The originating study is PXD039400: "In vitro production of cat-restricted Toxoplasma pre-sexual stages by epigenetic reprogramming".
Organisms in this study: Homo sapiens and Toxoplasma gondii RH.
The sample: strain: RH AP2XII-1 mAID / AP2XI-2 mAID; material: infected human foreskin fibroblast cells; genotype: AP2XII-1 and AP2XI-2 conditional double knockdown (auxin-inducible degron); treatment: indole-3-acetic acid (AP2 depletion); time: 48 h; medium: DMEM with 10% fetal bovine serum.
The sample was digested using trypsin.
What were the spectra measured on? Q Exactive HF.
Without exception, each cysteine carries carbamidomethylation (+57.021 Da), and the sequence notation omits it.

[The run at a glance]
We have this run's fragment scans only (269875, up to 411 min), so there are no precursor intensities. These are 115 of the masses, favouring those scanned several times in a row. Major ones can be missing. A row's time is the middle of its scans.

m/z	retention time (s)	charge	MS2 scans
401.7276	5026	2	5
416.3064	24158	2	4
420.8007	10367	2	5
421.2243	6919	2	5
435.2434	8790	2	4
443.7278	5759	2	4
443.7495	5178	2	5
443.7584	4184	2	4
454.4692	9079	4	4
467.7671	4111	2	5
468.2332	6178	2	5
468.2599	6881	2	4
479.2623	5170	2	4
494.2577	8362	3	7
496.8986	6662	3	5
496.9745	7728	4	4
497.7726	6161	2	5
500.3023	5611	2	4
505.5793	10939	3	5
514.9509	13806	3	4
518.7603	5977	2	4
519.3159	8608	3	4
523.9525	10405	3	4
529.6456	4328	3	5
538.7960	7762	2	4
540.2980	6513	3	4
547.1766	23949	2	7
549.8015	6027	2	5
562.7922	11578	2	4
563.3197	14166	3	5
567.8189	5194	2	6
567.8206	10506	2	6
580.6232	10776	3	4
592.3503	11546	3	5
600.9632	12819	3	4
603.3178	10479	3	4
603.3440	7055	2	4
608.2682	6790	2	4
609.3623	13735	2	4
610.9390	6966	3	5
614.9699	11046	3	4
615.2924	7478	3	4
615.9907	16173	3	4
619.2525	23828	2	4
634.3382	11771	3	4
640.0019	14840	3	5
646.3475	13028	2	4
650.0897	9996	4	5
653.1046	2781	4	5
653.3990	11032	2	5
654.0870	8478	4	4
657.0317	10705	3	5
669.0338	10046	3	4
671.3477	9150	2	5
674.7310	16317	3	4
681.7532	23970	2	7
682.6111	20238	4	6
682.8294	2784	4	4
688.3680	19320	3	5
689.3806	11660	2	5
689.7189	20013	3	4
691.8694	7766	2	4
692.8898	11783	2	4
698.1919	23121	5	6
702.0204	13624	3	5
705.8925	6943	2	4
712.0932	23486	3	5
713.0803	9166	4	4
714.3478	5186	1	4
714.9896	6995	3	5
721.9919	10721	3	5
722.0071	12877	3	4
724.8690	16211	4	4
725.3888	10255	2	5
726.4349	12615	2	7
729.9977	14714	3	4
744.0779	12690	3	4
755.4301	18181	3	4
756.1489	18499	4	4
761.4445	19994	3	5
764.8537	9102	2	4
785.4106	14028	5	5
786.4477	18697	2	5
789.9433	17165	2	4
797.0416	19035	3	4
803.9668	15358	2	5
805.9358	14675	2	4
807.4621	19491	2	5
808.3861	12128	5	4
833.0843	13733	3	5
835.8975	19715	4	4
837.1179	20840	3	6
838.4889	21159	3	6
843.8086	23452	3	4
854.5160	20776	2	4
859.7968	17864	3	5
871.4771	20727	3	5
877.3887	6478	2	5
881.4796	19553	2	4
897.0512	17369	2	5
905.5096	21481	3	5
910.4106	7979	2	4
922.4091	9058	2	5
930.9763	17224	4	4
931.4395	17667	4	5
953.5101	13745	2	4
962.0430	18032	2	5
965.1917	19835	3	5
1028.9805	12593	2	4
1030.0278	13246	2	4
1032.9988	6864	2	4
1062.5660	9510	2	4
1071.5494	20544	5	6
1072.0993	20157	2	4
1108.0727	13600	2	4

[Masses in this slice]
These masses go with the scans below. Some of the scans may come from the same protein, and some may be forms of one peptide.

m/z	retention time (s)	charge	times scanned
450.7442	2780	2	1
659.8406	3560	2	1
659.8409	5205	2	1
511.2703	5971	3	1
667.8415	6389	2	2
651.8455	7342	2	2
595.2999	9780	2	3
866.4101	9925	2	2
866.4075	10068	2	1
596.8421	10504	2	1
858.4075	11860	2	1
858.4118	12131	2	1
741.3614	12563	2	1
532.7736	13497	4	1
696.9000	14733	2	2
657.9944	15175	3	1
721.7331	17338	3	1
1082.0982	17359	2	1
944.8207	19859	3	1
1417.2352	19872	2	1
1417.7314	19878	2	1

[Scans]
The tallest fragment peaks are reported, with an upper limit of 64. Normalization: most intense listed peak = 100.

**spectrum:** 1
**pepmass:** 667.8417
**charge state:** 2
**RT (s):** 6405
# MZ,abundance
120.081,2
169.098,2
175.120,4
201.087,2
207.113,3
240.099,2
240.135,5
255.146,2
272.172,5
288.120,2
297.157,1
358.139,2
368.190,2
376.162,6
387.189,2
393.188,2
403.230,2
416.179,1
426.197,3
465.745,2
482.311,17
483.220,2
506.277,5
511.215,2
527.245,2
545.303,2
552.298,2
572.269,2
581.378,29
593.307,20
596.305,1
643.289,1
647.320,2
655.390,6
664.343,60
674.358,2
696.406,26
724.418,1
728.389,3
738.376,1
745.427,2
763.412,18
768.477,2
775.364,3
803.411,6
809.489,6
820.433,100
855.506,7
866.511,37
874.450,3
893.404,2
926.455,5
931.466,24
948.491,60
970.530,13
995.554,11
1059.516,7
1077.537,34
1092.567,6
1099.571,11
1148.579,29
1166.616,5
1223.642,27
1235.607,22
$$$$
Plausible peptides:
#1 VSAEQGVASLW[+31.9898]R | strong, 90%
Matched peaks:
  169.10 b2-H2O+
  175.12 y1+
  201.09 int AE
  240.14 b3-H2O+
  288.12 int SAE
  376.16 y2-NH3+
  387.19 b4+
  393.19 y2+
  416.18 int SAEQ
  465.75 y8-H2O++
  506.28 y3+
  572.27 b6+
  593.31 y4+
  647.32 y5-NH3+
  664.34 y5+
  763.41 y6+
  803.41 y7-NH3+
  820.43 y7+
  931.47 y8-NH3+
  948.49 y8+
  1059.52 y9-H2O+
  1077.54 y9+
  1148.58 y10+
  1235.61 y11+

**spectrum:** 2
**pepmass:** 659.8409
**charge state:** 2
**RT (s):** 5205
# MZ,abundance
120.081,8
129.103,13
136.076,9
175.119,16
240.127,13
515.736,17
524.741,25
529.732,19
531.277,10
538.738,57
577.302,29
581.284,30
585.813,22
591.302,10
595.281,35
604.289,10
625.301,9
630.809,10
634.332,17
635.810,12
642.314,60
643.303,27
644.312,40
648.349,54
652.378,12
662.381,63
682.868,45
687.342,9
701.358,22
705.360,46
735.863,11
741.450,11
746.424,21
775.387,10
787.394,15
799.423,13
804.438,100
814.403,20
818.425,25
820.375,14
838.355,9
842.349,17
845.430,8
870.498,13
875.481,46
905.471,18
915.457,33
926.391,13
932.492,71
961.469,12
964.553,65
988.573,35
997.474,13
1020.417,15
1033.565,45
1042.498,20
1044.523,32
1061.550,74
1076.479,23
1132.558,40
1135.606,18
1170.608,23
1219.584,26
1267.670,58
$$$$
Relative to scan 1, this peptide measures about 16.00 Da lighter. The peaks in common include scan 1's y1+. Moved by the same mass: that scan's y4+ to 577.30, y5+ to 648.35, y7+ to 804.44, y8+ to 932.49, y9+ to 1061.55.
Plausible peptides:
#1 VSAEQGVASLW[+15.9949]R | moderate, 70%
#2 other | very weak, 30%
Matched peaks:
  175.12 y1+
  531.28 y9++
  577.30 y4+
  648.35 y5+
  787.39 y7-NH3+
  804.44 y7+
  915.46 y8-NH3+
  932.49 y8+
  1044.52 y9-NH3+
  1061.55 y9+
  1132.56 y10+
  1219.58 y11+

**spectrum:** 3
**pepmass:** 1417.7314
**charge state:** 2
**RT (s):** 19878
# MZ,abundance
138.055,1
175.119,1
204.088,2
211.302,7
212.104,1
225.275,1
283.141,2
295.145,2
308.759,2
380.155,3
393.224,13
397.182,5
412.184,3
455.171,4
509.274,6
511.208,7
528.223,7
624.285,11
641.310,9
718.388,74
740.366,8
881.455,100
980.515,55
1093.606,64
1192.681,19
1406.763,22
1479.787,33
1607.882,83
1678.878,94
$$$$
Plausible peptides:
#1 FFCTNVASGGLAGASSLVIVYPLDFAR via the M+2 peak | strong, 85%
#2 other | very weak, 15%
Matched peaks:
  175.12 y1+
  295.15 b2+
  393.22 y3+
  455.17 b3+
  718.39 y6+
  881.46 y7+
  980.52 y8+
  1093.61 y9+
  1192.68 y10+
  1607.88 y15+

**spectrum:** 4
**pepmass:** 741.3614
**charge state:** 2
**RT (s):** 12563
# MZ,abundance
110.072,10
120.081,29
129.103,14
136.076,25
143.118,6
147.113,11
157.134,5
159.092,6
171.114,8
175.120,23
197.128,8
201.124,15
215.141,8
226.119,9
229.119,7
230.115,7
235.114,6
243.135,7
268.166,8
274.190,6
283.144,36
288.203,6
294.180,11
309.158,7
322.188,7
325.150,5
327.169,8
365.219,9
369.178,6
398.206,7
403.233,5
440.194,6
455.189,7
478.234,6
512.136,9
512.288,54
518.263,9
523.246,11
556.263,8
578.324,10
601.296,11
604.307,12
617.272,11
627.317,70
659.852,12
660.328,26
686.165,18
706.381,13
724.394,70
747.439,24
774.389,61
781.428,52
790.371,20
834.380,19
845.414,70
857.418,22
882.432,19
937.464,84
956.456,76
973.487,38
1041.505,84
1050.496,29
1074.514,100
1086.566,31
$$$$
Plausible peptides:
#1 YFPTQAFN[+0.9840]FAFK | very strong, 99%
Matched peaks:
  120.08 F immonium
  129.10 y1-H2O+
  136.08 Y immonium
  147.11 y1+
  230.12 int TQ
  283.14 a2+
  294.18 y2+
  309.16 int PTQ-H2O
  327.17 int PTQ
  365.22 y3+
  398.21 int PTQA
  512.29 y4+
  627.32 y5+
  774.39 y6+
  845.41 y7+
  956.46 y8-NH3+
  973.49 y8+
  1074.51 y9+

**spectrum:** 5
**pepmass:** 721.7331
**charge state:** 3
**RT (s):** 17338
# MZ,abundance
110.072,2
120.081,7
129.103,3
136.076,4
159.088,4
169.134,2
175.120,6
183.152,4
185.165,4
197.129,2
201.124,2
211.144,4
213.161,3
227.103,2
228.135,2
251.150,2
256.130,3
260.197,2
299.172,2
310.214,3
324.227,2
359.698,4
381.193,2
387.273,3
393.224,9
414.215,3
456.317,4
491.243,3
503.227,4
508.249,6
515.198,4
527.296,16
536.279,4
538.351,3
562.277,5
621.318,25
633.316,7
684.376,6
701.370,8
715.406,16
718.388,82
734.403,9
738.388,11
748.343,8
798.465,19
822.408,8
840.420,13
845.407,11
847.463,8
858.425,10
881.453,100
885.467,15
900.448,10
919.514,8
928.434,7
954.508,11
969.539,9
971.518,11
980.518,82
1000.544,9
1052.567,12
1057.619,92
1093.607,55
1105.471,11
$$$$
Plausible peptides:
#1 VASGGLAGASSLVIVYPLDFAR | strong, 90%
Matched peaks:
  120.08 F immonium
  136.08 Y immonium
  175.12 y1+
  185.17 int LV-CO
  201.12 int SL
  211.14 int PL
  213.16 int LV
  228.14 int GGL
  299.17 int GGLA
  359.70 y6++
  393.22 y3+
  508.25 y4+
  684.38 b9+
  718.39 y6+
  840.42 b11-H2O+
  858.43 b11+
  881.45 y7+
  971.52 b12+
  980.52 y8+
  1052.57 b13-H2O+
  1093.61 y9+

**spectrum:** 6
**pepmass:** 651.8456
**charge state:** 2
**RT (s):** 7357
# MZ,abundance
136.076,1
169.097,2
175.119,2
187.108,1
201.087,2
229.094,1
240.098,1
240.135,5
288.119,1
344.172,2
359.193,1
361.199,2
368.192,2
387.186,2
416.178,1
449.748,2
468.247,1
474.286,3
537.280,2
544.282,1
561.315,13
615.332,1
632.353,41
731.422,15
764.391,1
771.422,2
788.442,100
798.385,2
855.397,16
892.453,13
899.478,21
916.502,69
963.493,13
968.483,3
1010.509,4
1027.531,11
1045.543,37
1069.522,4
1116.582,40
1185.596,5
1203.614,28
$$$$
Compared with scan 1, the neutral mass is about 31.99 Da lighter. Shared peaks include that scan's b4+ and y1+. Shifted by that mass: that scan's y2+ to 361.20, y3+ to 474.29, y4+ to 561.32, y5+ to 632.35, y6+ to 731.42.
Plausible peptides:
#1 VSAEQGVASLWR | very strong, 99%
Matched peaks:
  169.10 b2-H2O+
  175.12 y1+
  187.11 b2+
  201.09 int AE
  240.14 b3-H2O+
  288.12 int SAE
  344.17 y2-NH3+
  359.19 a4+
  361.20 y2+
  387.19 b4+
  416.18 int SAEQ
  449.75 y8-H2O++
  474.29 y3+
  561.32 y4+
  615.33 y5-NH3+
  632.35 y5+
  731.42 y6+
  771.42 y7-NH3+
  788.44 y7+
  899.48 y8-NH3+
  916.50 y8+
  1027.53 y9-H2O+
  1045.54 y9+
  1116.58 y10+
  1185.60 y11-H2O+
  1203.61 y11+

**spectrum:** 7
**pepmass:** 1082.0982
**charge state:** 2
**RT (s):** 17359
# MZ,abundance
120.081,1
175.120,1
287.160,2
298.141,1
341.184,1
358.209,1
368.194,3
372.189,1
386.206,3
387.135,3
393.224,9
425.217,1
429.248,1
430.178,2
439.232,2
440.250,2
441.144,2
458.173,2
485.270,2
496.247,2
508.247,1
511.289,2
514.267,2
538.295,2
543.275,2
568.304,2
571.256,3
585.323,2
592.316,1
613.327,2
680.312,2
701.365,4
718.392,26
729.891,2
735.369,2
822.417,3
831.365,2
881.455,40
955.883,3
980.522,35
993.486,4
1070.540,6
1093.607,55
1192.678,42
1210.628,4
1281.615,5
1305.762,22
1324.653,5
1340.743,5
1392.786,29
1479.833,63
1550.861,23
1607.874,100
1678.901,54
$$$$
Same neutral mass as scan 5, in a different charge state and at about the same time. Shared peaks include scan 5's y1+, y3+, y4+, y6+, y7+, y8+ and y9+.
Plausible peptides:
#1 VASGGLAGASSLVIVYPLDFAR | very strong, 99%
Matched peaks:
  120.08 F immonium
  175.12 y1+
  372.19 b5+
  393.22 y3+
  485.27 b6+
  508.25 y4+
  538.30 b7-H2O+
  613.33 b8+
  701.37 y6-NH3+
  718.39 y6+
  881.46 y7+
  980.52 y8+
  1093.61 y9+
  1192.68 y10+
  1305.76 y11+
  1392.79 y12+
  1479.83 y13+
  1550.86 y14+
  1607.87 y15+
  1678.90 y16+

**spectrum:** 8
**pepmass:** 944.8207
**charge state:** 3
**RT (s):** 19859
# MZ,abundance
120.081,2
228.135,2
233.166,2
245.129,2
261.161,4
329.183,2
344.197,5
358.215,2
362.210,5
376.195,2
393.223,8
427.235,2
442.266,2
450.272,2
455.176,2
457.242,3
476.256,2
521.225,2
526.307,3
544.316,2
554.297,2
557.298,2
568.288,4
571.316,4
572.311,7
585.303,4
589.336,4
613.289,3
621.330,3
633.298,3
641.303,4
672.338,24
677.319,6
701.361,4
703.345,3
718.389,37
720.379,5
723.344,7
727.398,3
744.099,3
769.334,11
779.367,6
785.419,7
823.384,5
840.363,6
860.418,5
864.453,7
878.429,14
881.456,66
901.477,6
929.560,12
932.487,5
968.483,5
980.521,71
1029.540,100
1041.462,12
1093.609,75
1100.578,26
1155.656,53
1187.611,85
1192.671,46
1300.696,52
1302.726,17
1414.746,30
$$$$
Compared with scan 7, this peptide measures about 669.26 Da heavier. Shared peaks include that scan's y3+, y6+, y7+, y8+, y9+ and y10+. Moved by the same mass: scan 7's b5+ to 1041.46 (b10+ here).
Plausible peptides:
#1 FFCTNVASGGLAGASSLVIVYPLDFAR | strong, 90%
Matched peaks:
  120.08 F immonium
  228.14 int GGL
  376.20 y3-NH3+
  393.22 y3+
  455.18 b3+
  621.33 y5+
  701.36 y6-NH3+
  718.39 y6+
  769.33 b6+
  840.36 b7+
  881.46 y7+
  980.52 y8+
  1041.46 b10+
  1093.61 y9+
  1192.67 y10+
Apparently also in the isolation window: IFTLNLSAPFISQFYK (2+, m/z 945.02): b2+ 261.16, b3+ 362.21, y3+ 457.24, y4+ 585.30, b5+ 589.34, y5+ 672.34, y6+ 785.42, y7+ 932.49, y8+ 1029.54, y9+ 1100.58, y10+ 1187.61, y11+ 1300.70, y12+ 1414.75

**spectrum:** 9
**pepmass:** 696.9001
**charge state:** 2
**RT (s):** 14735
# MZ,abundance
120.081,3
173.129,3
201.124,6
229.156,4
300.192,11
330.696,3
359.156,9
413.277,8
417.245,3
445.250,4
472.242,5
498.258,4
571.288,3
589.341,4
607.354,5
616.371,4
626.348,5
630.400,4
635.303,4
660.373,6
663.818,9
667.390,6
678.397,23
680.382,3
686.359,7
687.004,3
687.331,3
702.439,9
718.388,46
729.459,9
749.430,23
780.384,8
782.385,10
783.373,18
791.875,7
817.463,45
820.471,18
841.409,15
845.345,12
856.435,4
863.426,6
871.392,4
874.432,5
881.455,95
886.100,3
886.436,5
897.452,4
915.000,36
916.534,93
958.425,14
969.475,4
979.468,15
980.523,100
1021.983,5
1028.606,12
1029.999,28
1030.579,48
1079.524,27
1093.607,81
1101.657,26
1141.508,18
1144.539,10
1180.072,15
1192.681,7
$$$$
Compared with scan 5, this peptide measures about 770.39 Da lighter. Shared peaks include scan 5's y6+, y7+, y8+ and y9+. Shifted by that mass: scan 5's b12+ to 201.12 (b2+ here).
Plausible peptides:
#1 SLVIVYPLDFAR | moderate, 75%
#2 other | very weak, 25%
Matched peaks:
  120.08 F immonium
  173.13 a2+
  201.12 b2+
  300.19 b3+
  413.28 b4+
  718.39 y6+
  881.46 y7+
  980.52 y8+
  1093.61 y9+
  1192.68 y10+

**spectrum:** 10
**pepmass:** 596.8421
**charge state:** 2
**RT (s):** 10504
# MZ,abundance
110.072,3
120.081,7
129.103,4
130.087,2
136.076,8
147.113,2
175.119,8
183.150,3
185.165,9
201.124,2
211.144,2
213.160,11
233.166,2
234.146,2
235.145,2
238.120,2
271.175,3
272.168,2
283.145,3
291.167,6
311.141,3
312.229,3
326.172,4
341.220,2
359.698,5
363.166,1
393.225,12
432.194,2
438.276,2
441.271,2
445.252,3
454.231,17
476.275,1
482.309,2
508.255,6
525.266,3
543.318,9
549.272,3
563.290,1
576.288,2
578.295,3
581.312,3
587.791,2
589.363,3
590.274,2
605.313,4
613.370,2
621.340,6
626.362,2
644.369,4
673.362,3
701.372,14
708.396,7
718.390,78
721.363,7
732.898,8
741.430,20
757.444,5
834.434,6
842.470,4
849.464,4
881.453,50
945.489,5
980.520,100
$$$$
Compared with scan 5, the neutral mass is about 970.51 Da lighter. Recurring here: that scan's y1+, y3+, y4+, y6+, y6++, y7+ and y8+.
Plausible peptides:
#1 VIVYPLDFAR | very strong, 99%
Matched peaks:
  120.08 F immonium
  136.08 Y immonium
  175.12 y1+
  183.15 int PL-CO
  185.17 a2+
  211.14 int PL
  213.16 b2+
  312.23 b3+
  326.17 int PLD
  359.70 y6++
  393.23 y3+
  508.26 y4+
  621.34 y5+
  718.39 y6+
  881.45 y7+
  980.52 y8+

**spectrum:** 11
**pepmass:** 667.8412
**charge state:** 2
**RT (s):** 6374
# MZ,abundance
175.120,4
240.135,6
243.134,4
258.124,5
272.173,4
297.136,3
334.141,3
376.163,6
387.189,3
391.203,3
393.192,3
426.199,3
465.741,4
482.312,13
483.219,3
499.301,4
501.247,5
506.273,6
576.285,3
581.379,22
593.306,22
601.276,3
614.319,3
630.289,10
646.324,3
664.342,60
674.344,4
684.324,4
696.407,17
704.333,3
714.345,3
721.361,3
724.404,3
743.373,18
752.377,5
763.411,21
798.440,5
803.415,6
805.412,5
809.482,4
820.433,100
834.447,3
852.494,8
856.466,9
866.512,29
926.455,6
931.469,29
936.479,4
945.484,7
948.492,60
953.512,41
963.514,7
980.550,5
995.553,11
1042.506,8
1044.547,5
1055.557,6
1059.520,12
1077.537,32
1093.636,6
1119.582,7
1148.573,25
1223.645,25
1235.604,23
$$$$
Same precursor as scan 1. The peaks in common include that scan's y4+, y5+, y6+, y7+, y8+, y9+, y10+ and y11+.
Plausible peptides:
#1 VSAEQGVASLW[+31.9898]R | strong, 90%
Matched peaks:
  175.12 y1+
  240.14 b3-H2O+
  376.16 y2-NH3+
  387.19 b4+
  393.19 y2+
  465.74 y8-H2O++
  506.27 y3+
  593.31 y4+
  664.34 y5+
  763.41 y6+
  803.42 y7-NH3+
  820.43 y7+
  931.47 y8-NH3+
  948.49 y8+
  1059.52 y9-H2O+
  1077.54 y9+
  1148.57 y10+
  1235.60 y11+

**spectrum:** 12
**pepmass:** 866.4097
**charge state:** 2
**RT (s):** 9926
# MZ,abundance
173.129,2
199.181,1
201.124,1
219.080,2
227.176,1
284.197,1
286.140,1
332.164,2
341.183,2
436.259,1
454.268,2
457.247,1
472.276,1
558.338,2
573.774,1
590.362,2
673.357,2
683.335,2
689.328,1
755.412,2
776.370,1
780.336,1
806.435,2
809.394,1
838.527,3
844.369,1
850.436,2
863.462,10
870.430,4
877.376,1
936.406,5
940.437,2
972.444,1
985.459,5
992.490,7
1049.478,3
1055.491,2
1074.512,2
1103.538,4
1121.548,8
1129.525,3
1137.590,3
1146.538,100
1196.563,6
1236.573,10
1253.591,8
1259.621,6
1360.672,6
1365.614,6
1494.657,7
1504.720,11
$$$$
Plausible peptides:
#1 AM[+15.9949]LFGPNN[+0.9840]DANLFYK | strong, 95%
Matched peaks:
  219.08 b2+
  332.16 b3+
  457.25 y3+
  755.41 y6+
  844.37 b8-H2O+
  870.43 y7+
  985.46 y8+
  1196.56 y10+
  1236.57 y11-NH3+
  1253.59 y11+

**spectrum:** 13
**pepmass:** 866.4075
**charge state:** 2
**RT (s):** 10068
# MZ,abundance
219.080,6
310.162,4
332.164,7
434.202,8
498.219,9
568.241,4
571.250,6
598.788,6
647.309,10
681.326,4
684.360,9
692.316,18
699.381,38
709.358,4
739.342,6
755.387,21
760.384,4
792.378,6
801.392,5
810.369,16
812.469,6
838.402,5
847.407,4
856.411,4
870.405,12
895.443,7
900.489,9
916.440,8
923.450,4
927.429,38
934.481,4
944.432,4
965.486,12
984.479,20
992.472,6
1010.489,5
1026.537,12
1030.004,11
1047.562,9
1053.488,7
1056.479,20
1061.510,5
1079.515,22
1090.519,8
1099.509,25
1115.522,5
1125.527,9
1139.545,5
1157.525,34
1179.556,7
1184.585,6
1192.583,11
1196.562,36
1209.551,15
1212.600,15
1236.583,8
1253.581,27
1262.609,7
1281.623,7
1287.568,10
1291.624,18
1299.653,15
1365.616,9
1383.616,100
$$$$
Same precursor as scan 12, but 2 min later. A modification may sit on another residue here, which would move the fragments between the two sites. Shared peaks include that scan's b2+, b3+, y10+ and y11+.
Plausible peptides:
#1 AM[+15.9949]LFGPN[+0.9840]NDANLFYK | strong, 95%
Matched peaks:
  219.08 b2+
  332.16 b3+
  598.79 y10++
  692.32 y12-NH3++
  984.48 y8+
  1099.51 y9+
  1196.56 y10+
  1253.58 y11+
  1383.62 y12-NH3+

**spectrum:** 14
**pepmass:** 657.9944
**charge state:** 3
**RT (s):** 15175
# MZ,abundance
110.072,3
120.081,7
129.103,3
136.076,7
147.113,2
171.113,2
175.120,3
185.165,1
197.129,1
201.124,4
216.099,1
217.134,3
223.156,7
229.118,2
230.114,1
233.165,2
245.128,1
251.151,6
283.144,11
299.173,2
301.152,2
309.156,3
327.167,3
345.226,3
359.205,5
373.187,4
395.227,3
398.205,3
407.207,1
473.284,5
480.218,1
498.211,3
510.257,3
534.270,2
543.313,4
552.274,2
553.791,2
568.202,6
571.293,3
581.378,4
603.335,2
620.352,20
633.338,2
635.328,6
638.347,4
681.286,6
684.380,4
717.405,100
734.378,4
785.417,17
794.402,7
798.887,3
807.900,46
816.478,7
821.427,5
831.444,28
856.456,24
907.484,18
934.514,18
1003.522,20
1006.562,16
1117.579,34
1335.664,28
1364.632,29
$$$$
Compared with scan 4, this peptide measures about 490.25 Da heavier. Shared peaks include scan 4's y1+. Shifted by that mass: that scan's y5+ to 1117.58 (y9+ here), y7+ to 1335.66 (y11+ here).
Plausible peptides:
#1 YFPTQAFNFAFKDTFK | very strong, 99%
Matched peaks:
  120.08 F immonium
  129.10 y1-H2O+
  136.08 Y immonium
  147.11 y1+
  283.14 a2+
  301.15 int TQA
  309.16 int PTQ-H2O
  327.17 int PTQ
  395.23 y3+
  398.21 int PTQA
  510.26 y4+
  620.35 y5-H2O+
  638.35 y5+
  785.42 y6+
  856.46 y7+
  1003.52 y8+
  1117.58 y9+
  1335.66 y11+
Apparently also in the isolation window: HISCPLLILHAEDDPVVPFQLGR (4+, m/z 657.35): y1+ 175.12, b2+ 251.15, y3+ 345.23, y4+ 473.28, b4+ 498.21, y6+ 717.41, b7+ 821.43, b8+ 934.51

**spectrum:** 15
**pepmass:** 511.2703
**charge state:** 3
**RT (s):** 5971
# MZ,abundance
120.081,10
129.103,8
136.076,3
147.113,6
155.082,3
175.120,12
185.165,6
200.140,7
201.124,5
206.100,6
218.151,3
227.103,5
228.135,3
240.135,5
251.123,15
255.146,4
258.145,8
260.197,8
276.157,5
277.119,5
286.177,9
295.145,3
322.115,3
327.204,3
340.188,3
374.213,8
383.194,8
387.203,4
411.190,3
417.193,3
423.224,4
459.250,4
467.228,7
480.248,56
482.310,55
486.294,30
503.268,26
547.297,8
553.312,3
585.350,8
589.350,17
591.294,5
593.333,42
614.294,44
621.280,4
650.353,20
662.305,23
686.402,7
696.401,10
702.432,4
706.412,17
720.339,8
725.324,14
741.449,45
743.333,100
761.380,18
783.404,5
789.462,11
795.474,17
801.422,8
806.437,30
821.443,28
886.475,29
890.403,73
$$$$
Plausible peptides:
#1 M[+15.9949]LIQTQDSIPEIK | strong, 90%
Matched peaks:
  129.10 y1-H2O+
  147.11 y1+
  260.20 y2+
  374.21 b3+
  486.29 y4+
  686.40 y6+
Apparently also in the isolation window: EADLLGFEK (2+, m/z 511.27): y2+ 276.16, y3+ 423.22, y4+ 480.25, y5+ 593.33, y6+ 706.41, y7+ 821.44

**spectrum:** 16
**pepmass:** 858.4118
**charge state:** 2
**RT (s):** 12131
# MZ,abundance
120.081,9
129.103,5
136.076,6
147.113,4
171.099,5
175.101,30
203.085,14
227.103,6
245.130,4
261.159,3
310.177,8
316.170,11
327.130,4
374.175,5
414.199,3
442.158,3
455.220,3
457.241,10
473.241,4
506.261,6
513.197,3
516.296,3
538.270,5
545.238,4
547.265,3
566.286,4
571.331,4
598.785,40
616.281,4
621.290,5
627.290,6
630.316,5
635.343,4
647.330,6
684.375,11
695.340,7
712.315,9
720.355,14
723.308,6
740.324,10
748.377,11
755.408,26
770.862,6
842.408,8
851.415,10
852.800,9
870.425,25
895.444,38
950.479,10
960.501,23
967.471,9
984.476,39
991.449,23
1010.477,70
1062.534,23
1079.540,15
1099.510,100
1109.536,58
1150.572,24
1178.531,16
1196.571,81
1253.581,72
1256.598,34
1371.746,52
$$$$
Compared with scan 13, this peptide measures about 15.99 Da lighter. Recurring here: that scan's y8+, y9+, y10+, y10++ and y11+. Moved by the same mass: that scan's b2+ to 203.09, b3+ to 316.17.
Plausible peptides:
#1 AMLFGPN[+0.9840]NDANLFYK | strong, 95%
Matched peaks:
  120.08 F immonium
  129.10 y1-H2O+
  136.08 Y immonium
  147.11 y1+
  203.09 b2+
  245.13 int ML
  261.16 int LF
  310.18 y2+
  316.17 b3+
  327.13 int PN[+0.9840]N
  414.20 int DANL
  442.16 int PN[+0.9840]ND
  457.24 y3+
  513.20 int PN[+0.9840]NDA
  538.27 int NLFY
  598.79 y10++
  627.29 y11++
  684.38 y5+
  748.38 y13-H2O++
  755.41 y6+
  870.43 y7+
  967.47 y8-NH3+
  984.48 y8+
  1099.51 y9+
  1178.53 y10-H2O+
  1196.57 y10+
  1253.58 y11+

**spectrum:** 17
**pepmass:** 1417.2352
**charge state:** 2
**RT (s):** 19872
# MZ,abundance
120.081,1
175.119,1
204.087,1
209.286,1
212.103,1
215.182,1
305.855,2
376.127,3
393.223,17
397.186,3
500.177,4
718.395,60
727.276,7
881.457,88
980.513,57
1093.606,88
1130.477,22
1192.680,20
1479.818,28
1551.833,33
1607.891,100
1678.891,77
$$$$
Plausible peptides:
#1 FFCTNVASGGLAGASSLVIVYPLDFAR via the M+1 peak | strong, 85%
#2 other | very weak, 15%
Matched peaks:
  120.08 F immonium
  175.12 y1+
  376.13 int CTN
  393.22 y3+
  718.40 y6+
  881.46 y7+
  980.51 y8+
  1093.61 y9+
  1192.68 y10+
  1479.82 y13+
  1607.89 y15+
  1678.89 y16+

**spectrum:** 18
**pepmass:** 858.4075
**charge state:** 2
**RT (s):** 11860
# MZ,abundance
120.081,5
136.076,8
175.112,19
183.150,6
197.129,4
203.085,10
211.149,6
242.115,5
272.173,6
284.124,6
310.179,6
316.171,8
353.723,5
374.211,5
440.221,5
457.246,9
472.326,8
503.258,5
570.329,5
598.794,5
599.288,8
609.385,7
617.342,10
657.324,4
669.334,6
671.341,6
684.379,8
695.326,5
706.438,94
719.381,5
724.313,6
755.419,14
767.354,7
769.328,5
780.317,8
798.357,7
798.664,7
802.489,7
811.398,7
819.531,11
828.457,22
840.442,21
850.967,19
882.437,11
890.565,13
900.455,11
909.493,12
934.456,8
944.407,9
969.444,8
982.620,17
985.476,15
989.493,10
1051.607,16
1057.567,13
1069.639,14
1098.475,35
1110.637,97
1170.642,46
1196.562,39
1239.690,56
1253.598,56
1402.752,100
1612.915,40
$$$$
Same precursor as scan 16, but 5 min earlier. A modification may sit on another residue here, which would move the fragments between the two sites. Shared peaks include scan 16's b3+, y2+, y3+, y5+, y6+, y10+, y10++ and y11+.
Plausible peptides:
#1 AMLFGPNN[+0.9840]DANLFYK | strong, 90%
#2 AMLFGPN[+0.9840]NDANLFYK | very weak, 5%
These differ only in where the modification sits.
Matched peaks, assuming the first:
  120.08 F immonium
  136.08 Y immonium
  203.09 b2+
  310.18 y2+
  316.17 b3+
  440.22 y3-NH3+
  457.25 y3+
  570.33 y4+
  598.79 y10++
  684.38 y5+
  755.42 y6+
  944.41 b9-NH3+
  985.48 y8+
  1196.56 y10+
  1253.60 y11+

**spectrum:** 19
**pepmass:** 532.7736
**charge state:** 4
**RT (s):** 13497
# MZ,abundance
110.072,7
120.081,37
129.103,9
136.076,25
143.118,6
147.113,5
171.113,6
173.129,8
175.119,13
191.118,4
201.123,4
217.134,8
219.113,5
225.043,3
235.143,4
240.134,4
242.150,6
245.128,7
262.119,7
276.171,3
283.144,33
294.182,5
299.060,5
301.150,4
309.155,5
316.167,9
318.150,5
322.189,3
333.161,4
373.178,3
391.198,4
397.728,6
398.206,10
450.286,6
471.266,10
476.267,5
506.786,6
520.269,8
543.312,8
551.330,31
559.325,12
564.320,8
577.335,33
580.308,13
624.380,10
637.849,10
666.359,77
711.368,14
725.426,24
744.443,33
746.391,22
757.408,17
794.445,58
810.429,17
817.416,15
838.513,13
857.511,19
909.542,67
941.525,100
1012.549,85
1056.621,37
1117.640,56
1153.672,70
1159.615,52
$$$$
Compared with scan 14, the neutral mass is about 156.10 Da heavier. Shifted by that mass: scan 14's y3+ to 551.33 (y4+ here), y4+ to 666.36 (y5+ here), y5+ to 794.45 (y6+ here), y6+ to 941.53 (y7+ here), y7+ to 1012.55 (y8+ here).
Plausible peptides:
#1 YFPTQAFNFAFKDTFKR | very strong, 99%
Matched peaks:
  120.08 F immonium
  136.08 Y immonium
  175.12 y1+
  191.12 int AF-CO
  217.13 y3-NH3++
  219.11 int AF
  245.13 int FP
  262.12 int FN
  276.17 y4++
  283.14 a2+
  301.15 int TQA
  391.20 int FKD
  397.73 y6++
  398.21 int PTQA
  450.29 y3+
  471.27 y7++
  506.79 y8++
  551.33 y4+
  580.31 y9++
  666.36 y5+
  746.39 y12++
  794.45 y6+
  810.43 y13++
  941.53 y7+
  1012.55 y8+
  1159.62 y9+
Apparently also in the isolation window: LQSLPFALTHLNLK (3+, m/z 532.32): y1+ 147.11, b2+ 242.15, y5+ 624.38, y7+ 838.51, y9+ 1056.62, y10+ 1153.67

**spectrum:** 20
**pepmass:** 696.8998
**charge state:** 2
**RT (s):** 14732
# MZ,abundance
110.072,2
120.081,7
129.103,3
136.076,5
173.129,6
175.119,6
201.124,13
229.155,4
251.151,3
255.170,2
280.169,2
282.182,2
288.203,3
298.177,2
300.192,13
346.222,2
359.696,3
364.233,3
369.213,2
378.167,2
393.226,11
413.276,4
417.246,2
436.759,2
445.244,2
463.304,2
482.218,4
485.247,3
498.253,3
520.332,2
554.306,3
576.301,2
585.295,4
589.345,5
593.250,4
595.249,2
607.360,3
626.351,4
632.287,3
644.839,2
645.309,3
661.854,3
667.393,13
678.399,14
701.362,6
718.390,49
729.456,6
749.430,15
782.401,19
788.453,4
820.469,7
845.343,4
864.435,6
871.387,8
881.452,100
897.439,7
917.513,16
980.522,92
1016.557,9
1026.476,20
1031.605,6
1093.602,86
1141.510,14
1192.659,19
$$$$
Against scan 10, the neutral mass is about 200.12 Da heavier. Recurring here: that scan's y1+, y3+, y6+, y6++, y7+ and y8+. Shifted by that mass: scan 10's b2+ to 413.28 (b4+ here).
Plausible peptides:
#1 SLVIVYPLDFAR | very strong, 99%
Matched peaks:
  120.08 F immonium
  136.08 Y immonium
  173.13 a2+
  175.12 y1+
  201.12 b2+
  282.18 b3-H2O+
  300.19 b3+
  359.70 y6++
  393.23 y3+
  413.28 b4+
  701.36 y6-NH3+
  718.39 y6+
  881.45 y7+
  980.52 y8+
  1093.60 y9+

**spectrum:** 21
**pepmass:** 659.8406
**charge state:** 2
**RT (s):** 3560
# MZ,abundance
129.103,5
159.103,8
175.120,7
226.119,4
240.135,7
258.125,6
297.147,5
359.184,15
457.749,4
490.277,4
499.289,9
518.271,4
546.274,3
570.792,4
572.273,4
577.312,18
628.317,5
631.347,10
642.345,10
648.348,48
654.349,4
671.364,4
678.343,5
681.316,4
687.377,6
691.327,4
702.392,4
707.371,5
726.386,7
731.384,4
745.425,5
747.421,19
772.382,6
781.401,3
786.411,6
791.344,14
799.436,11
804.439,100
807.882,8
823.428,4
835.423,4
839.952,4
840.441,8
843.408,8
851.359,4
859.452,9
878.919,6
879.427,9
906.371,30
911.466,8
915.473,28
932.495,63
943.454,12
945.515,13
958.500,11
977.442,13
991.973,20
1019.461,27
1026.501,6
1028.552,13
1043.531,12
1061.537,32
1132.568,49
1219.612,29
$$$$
Relative to scan 6, this peptide measures about 15.99 Da heavier. The peaks in common include scan 6's y1+. Shifted by that mass: scan 6's y3+ to 490.28, y4+ to 577.31, y5+ to 648.35, y6+ to 747.42, y7+ to 804.44.
Plausible peptides:
#1 VSAEQGVASLW[+15.9949]R | moderate, 75%
#2 other | very weak, 25%
Matched peaks:
  175.12 y1+
  240.14 b3-H2O+
  359.18 y2-H2O+
  457.75 y8-H2O++
  490.28 y3+
  572.27 b6+
  577.31 y4+
  648.35 y5+
  747.42 y6+
  804.44 y7+
  915.47 y8-NH3+
  932.50 y8+
  1043.53 y9-H2O+
  1061.54 y9+
  1132.57 y10+
  1219.61 y11+

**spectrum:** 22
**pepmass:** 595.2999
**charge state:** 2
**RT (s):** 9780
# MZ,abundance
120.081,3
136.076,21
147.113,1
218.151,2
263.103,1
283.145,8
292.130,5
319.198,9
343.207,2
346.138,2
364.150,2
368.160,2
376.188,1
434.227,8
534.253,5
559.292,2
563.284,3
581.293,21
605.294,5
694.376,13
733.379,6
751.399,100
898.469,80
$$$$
Plausible peptides:
#1 GAYFGLFDTAK | very strong, 99%
Matched peaks:
  120.08 F immonium
  136.08 Y immonium
  147.11 y1+
  218.15 y2+
  263.10 int FD
  292.13 b3+
  319.20 y3+
  346.14 int FDT-H2O
  364.15 int FDT
  368.16 int YFG
  376.19 int LFD
  434.23 y4+
  563.28 y5-H2O+
  581.29 y5+
  694.38 y6+
  751.40 y7+
  898.47 y8+

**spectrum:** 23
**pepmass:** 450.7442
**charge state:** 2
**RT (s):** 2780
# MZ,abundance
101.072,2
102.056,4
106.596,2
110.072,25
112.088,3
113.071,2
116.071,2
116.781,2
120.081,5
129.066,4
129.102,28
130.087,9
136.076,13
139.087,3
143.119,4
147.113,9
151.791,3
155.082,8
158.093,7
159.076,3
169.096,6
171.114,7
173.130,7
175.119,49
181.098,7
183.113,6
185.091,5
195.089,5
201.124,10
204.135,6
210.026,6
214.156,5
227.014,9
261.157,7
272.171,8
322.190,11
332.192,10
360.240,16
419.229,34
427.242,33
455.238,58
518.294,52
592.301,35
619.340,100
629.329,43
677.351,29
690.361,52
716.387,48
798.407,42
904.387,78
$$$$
Plausible peptides:
#1 [+42.0106]-AAPTVSAGGK | very strong, 99%
Matched peaks:
  129.10 y1-H2O+
  130.09 y1-NH3+
  147.11 y1+
  185.09 b2+
  204.14 y2+
  261.16 y3+
  332.19 y4+
  419.23 y5+
  518.29 y6+
  619.34 y7+
  716.39 y8+

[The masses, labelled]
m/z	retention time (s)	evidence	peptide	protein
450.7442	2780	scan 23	[+42.0106]-AAPTVSAGGK	ADP/ATP translocase (B9PRA8)
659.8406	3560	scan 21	VSAEQGVASLW[+15.9949]R (uncertain)	ADP/ATP translocase (B9PRA8), if the peptide is right
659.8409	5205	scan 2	VSAEQGVASLW[+15.9949]R (uncertain)	ADP/ATP translocase (B9PRA8), if the peptide is right
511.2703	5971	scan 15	M[+15.9949]LIQTQDSIPEIK	ADP/ATP translocase (B9PRA8)
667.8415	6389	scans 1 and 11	VSAEQGVASLW[+31.9898]R	ADP/ATP translocase (B9PRA8)
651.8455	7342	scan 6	VSAEQGVASLWR	ADP/ATP translocase (B9PRA8)
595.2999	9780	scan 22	GAYFGLFDTAK	ADP/ATP translocase (B9PRA8)
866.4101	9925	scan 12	AM[+15.9949]LFGPNN[+0.9840]DANLFYK	ADP/ATP translocase (B9PRA8)
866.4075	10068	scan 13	AM[+15.9949]LFGPN[+0.9840]NDANLFYK	ADP/ATP translocase (B9PRA8)
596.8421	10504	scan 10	VIVYPLDFAR	ADP/ATP translocase (B9PRA8)
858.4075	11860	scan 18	AMLFGPNN[+0.9840]DANLFYK (site uncertain)	ADP/ATP translocase (B9PRA8)
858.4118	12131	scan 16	AMLFGPN[+0.9840]NDANLFYK	ADP/ATP translocase (B9PRA8)
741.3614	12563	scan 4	YFPTQAFN[+0.9840]FAFK	ADP/ATP translocase (B9PRA8)
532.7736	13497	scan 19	YFPTQAFNFAFKDTFKR	ADP/ATP translocase (B9PRA8)
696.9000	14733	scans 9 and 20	SLVIVYPLDFAR	ADP/ATP translocase (B9PRA8)
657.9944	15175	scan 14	YFPTQAFNFAFKDTFK	ADP/ATP translocase (B9PRA8)
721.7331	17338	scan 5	VASGGLAGASSLVIVYPLDFAR	ADP/ATP translocase (B9PRA8)
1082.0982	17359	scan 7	VASGGLAGASSLVIVYPLDFAR	ADP/ATP translocase (B9PRA8)
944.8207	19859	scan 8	FFCTNVASGGLAGASSLVIVYPLDFAR	ADP/ATP translocase (B9PRA8)
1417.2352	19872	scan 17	FFCTNVASGGLAGASSLVIVYPLDFAR via the M+1 peak	ADP/ATP translocase (B9PRA8)
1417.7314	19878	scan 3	FFCTNVASGGLAGASSLVIVYPLDFAR via the M+2 peak	ADP/ATP translocase (B9PRA8)

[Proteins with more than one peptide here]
- Scans 1, 3, 4, 5, 6, 7, 8, 10, 11, 12, 13, 14, 15, 16, 17, 18, 19, 20, 22 and 23: 12 peptides of ADP/ATP translocase (BN1205_001930, B9PRA8, Toxoplasma gondii). These scans cover residues 2-11, 50-62, 79-90, 99-115, 129-155 and 205-230 of its 318 residues. Scans 2, 9 and 21 may belong here too.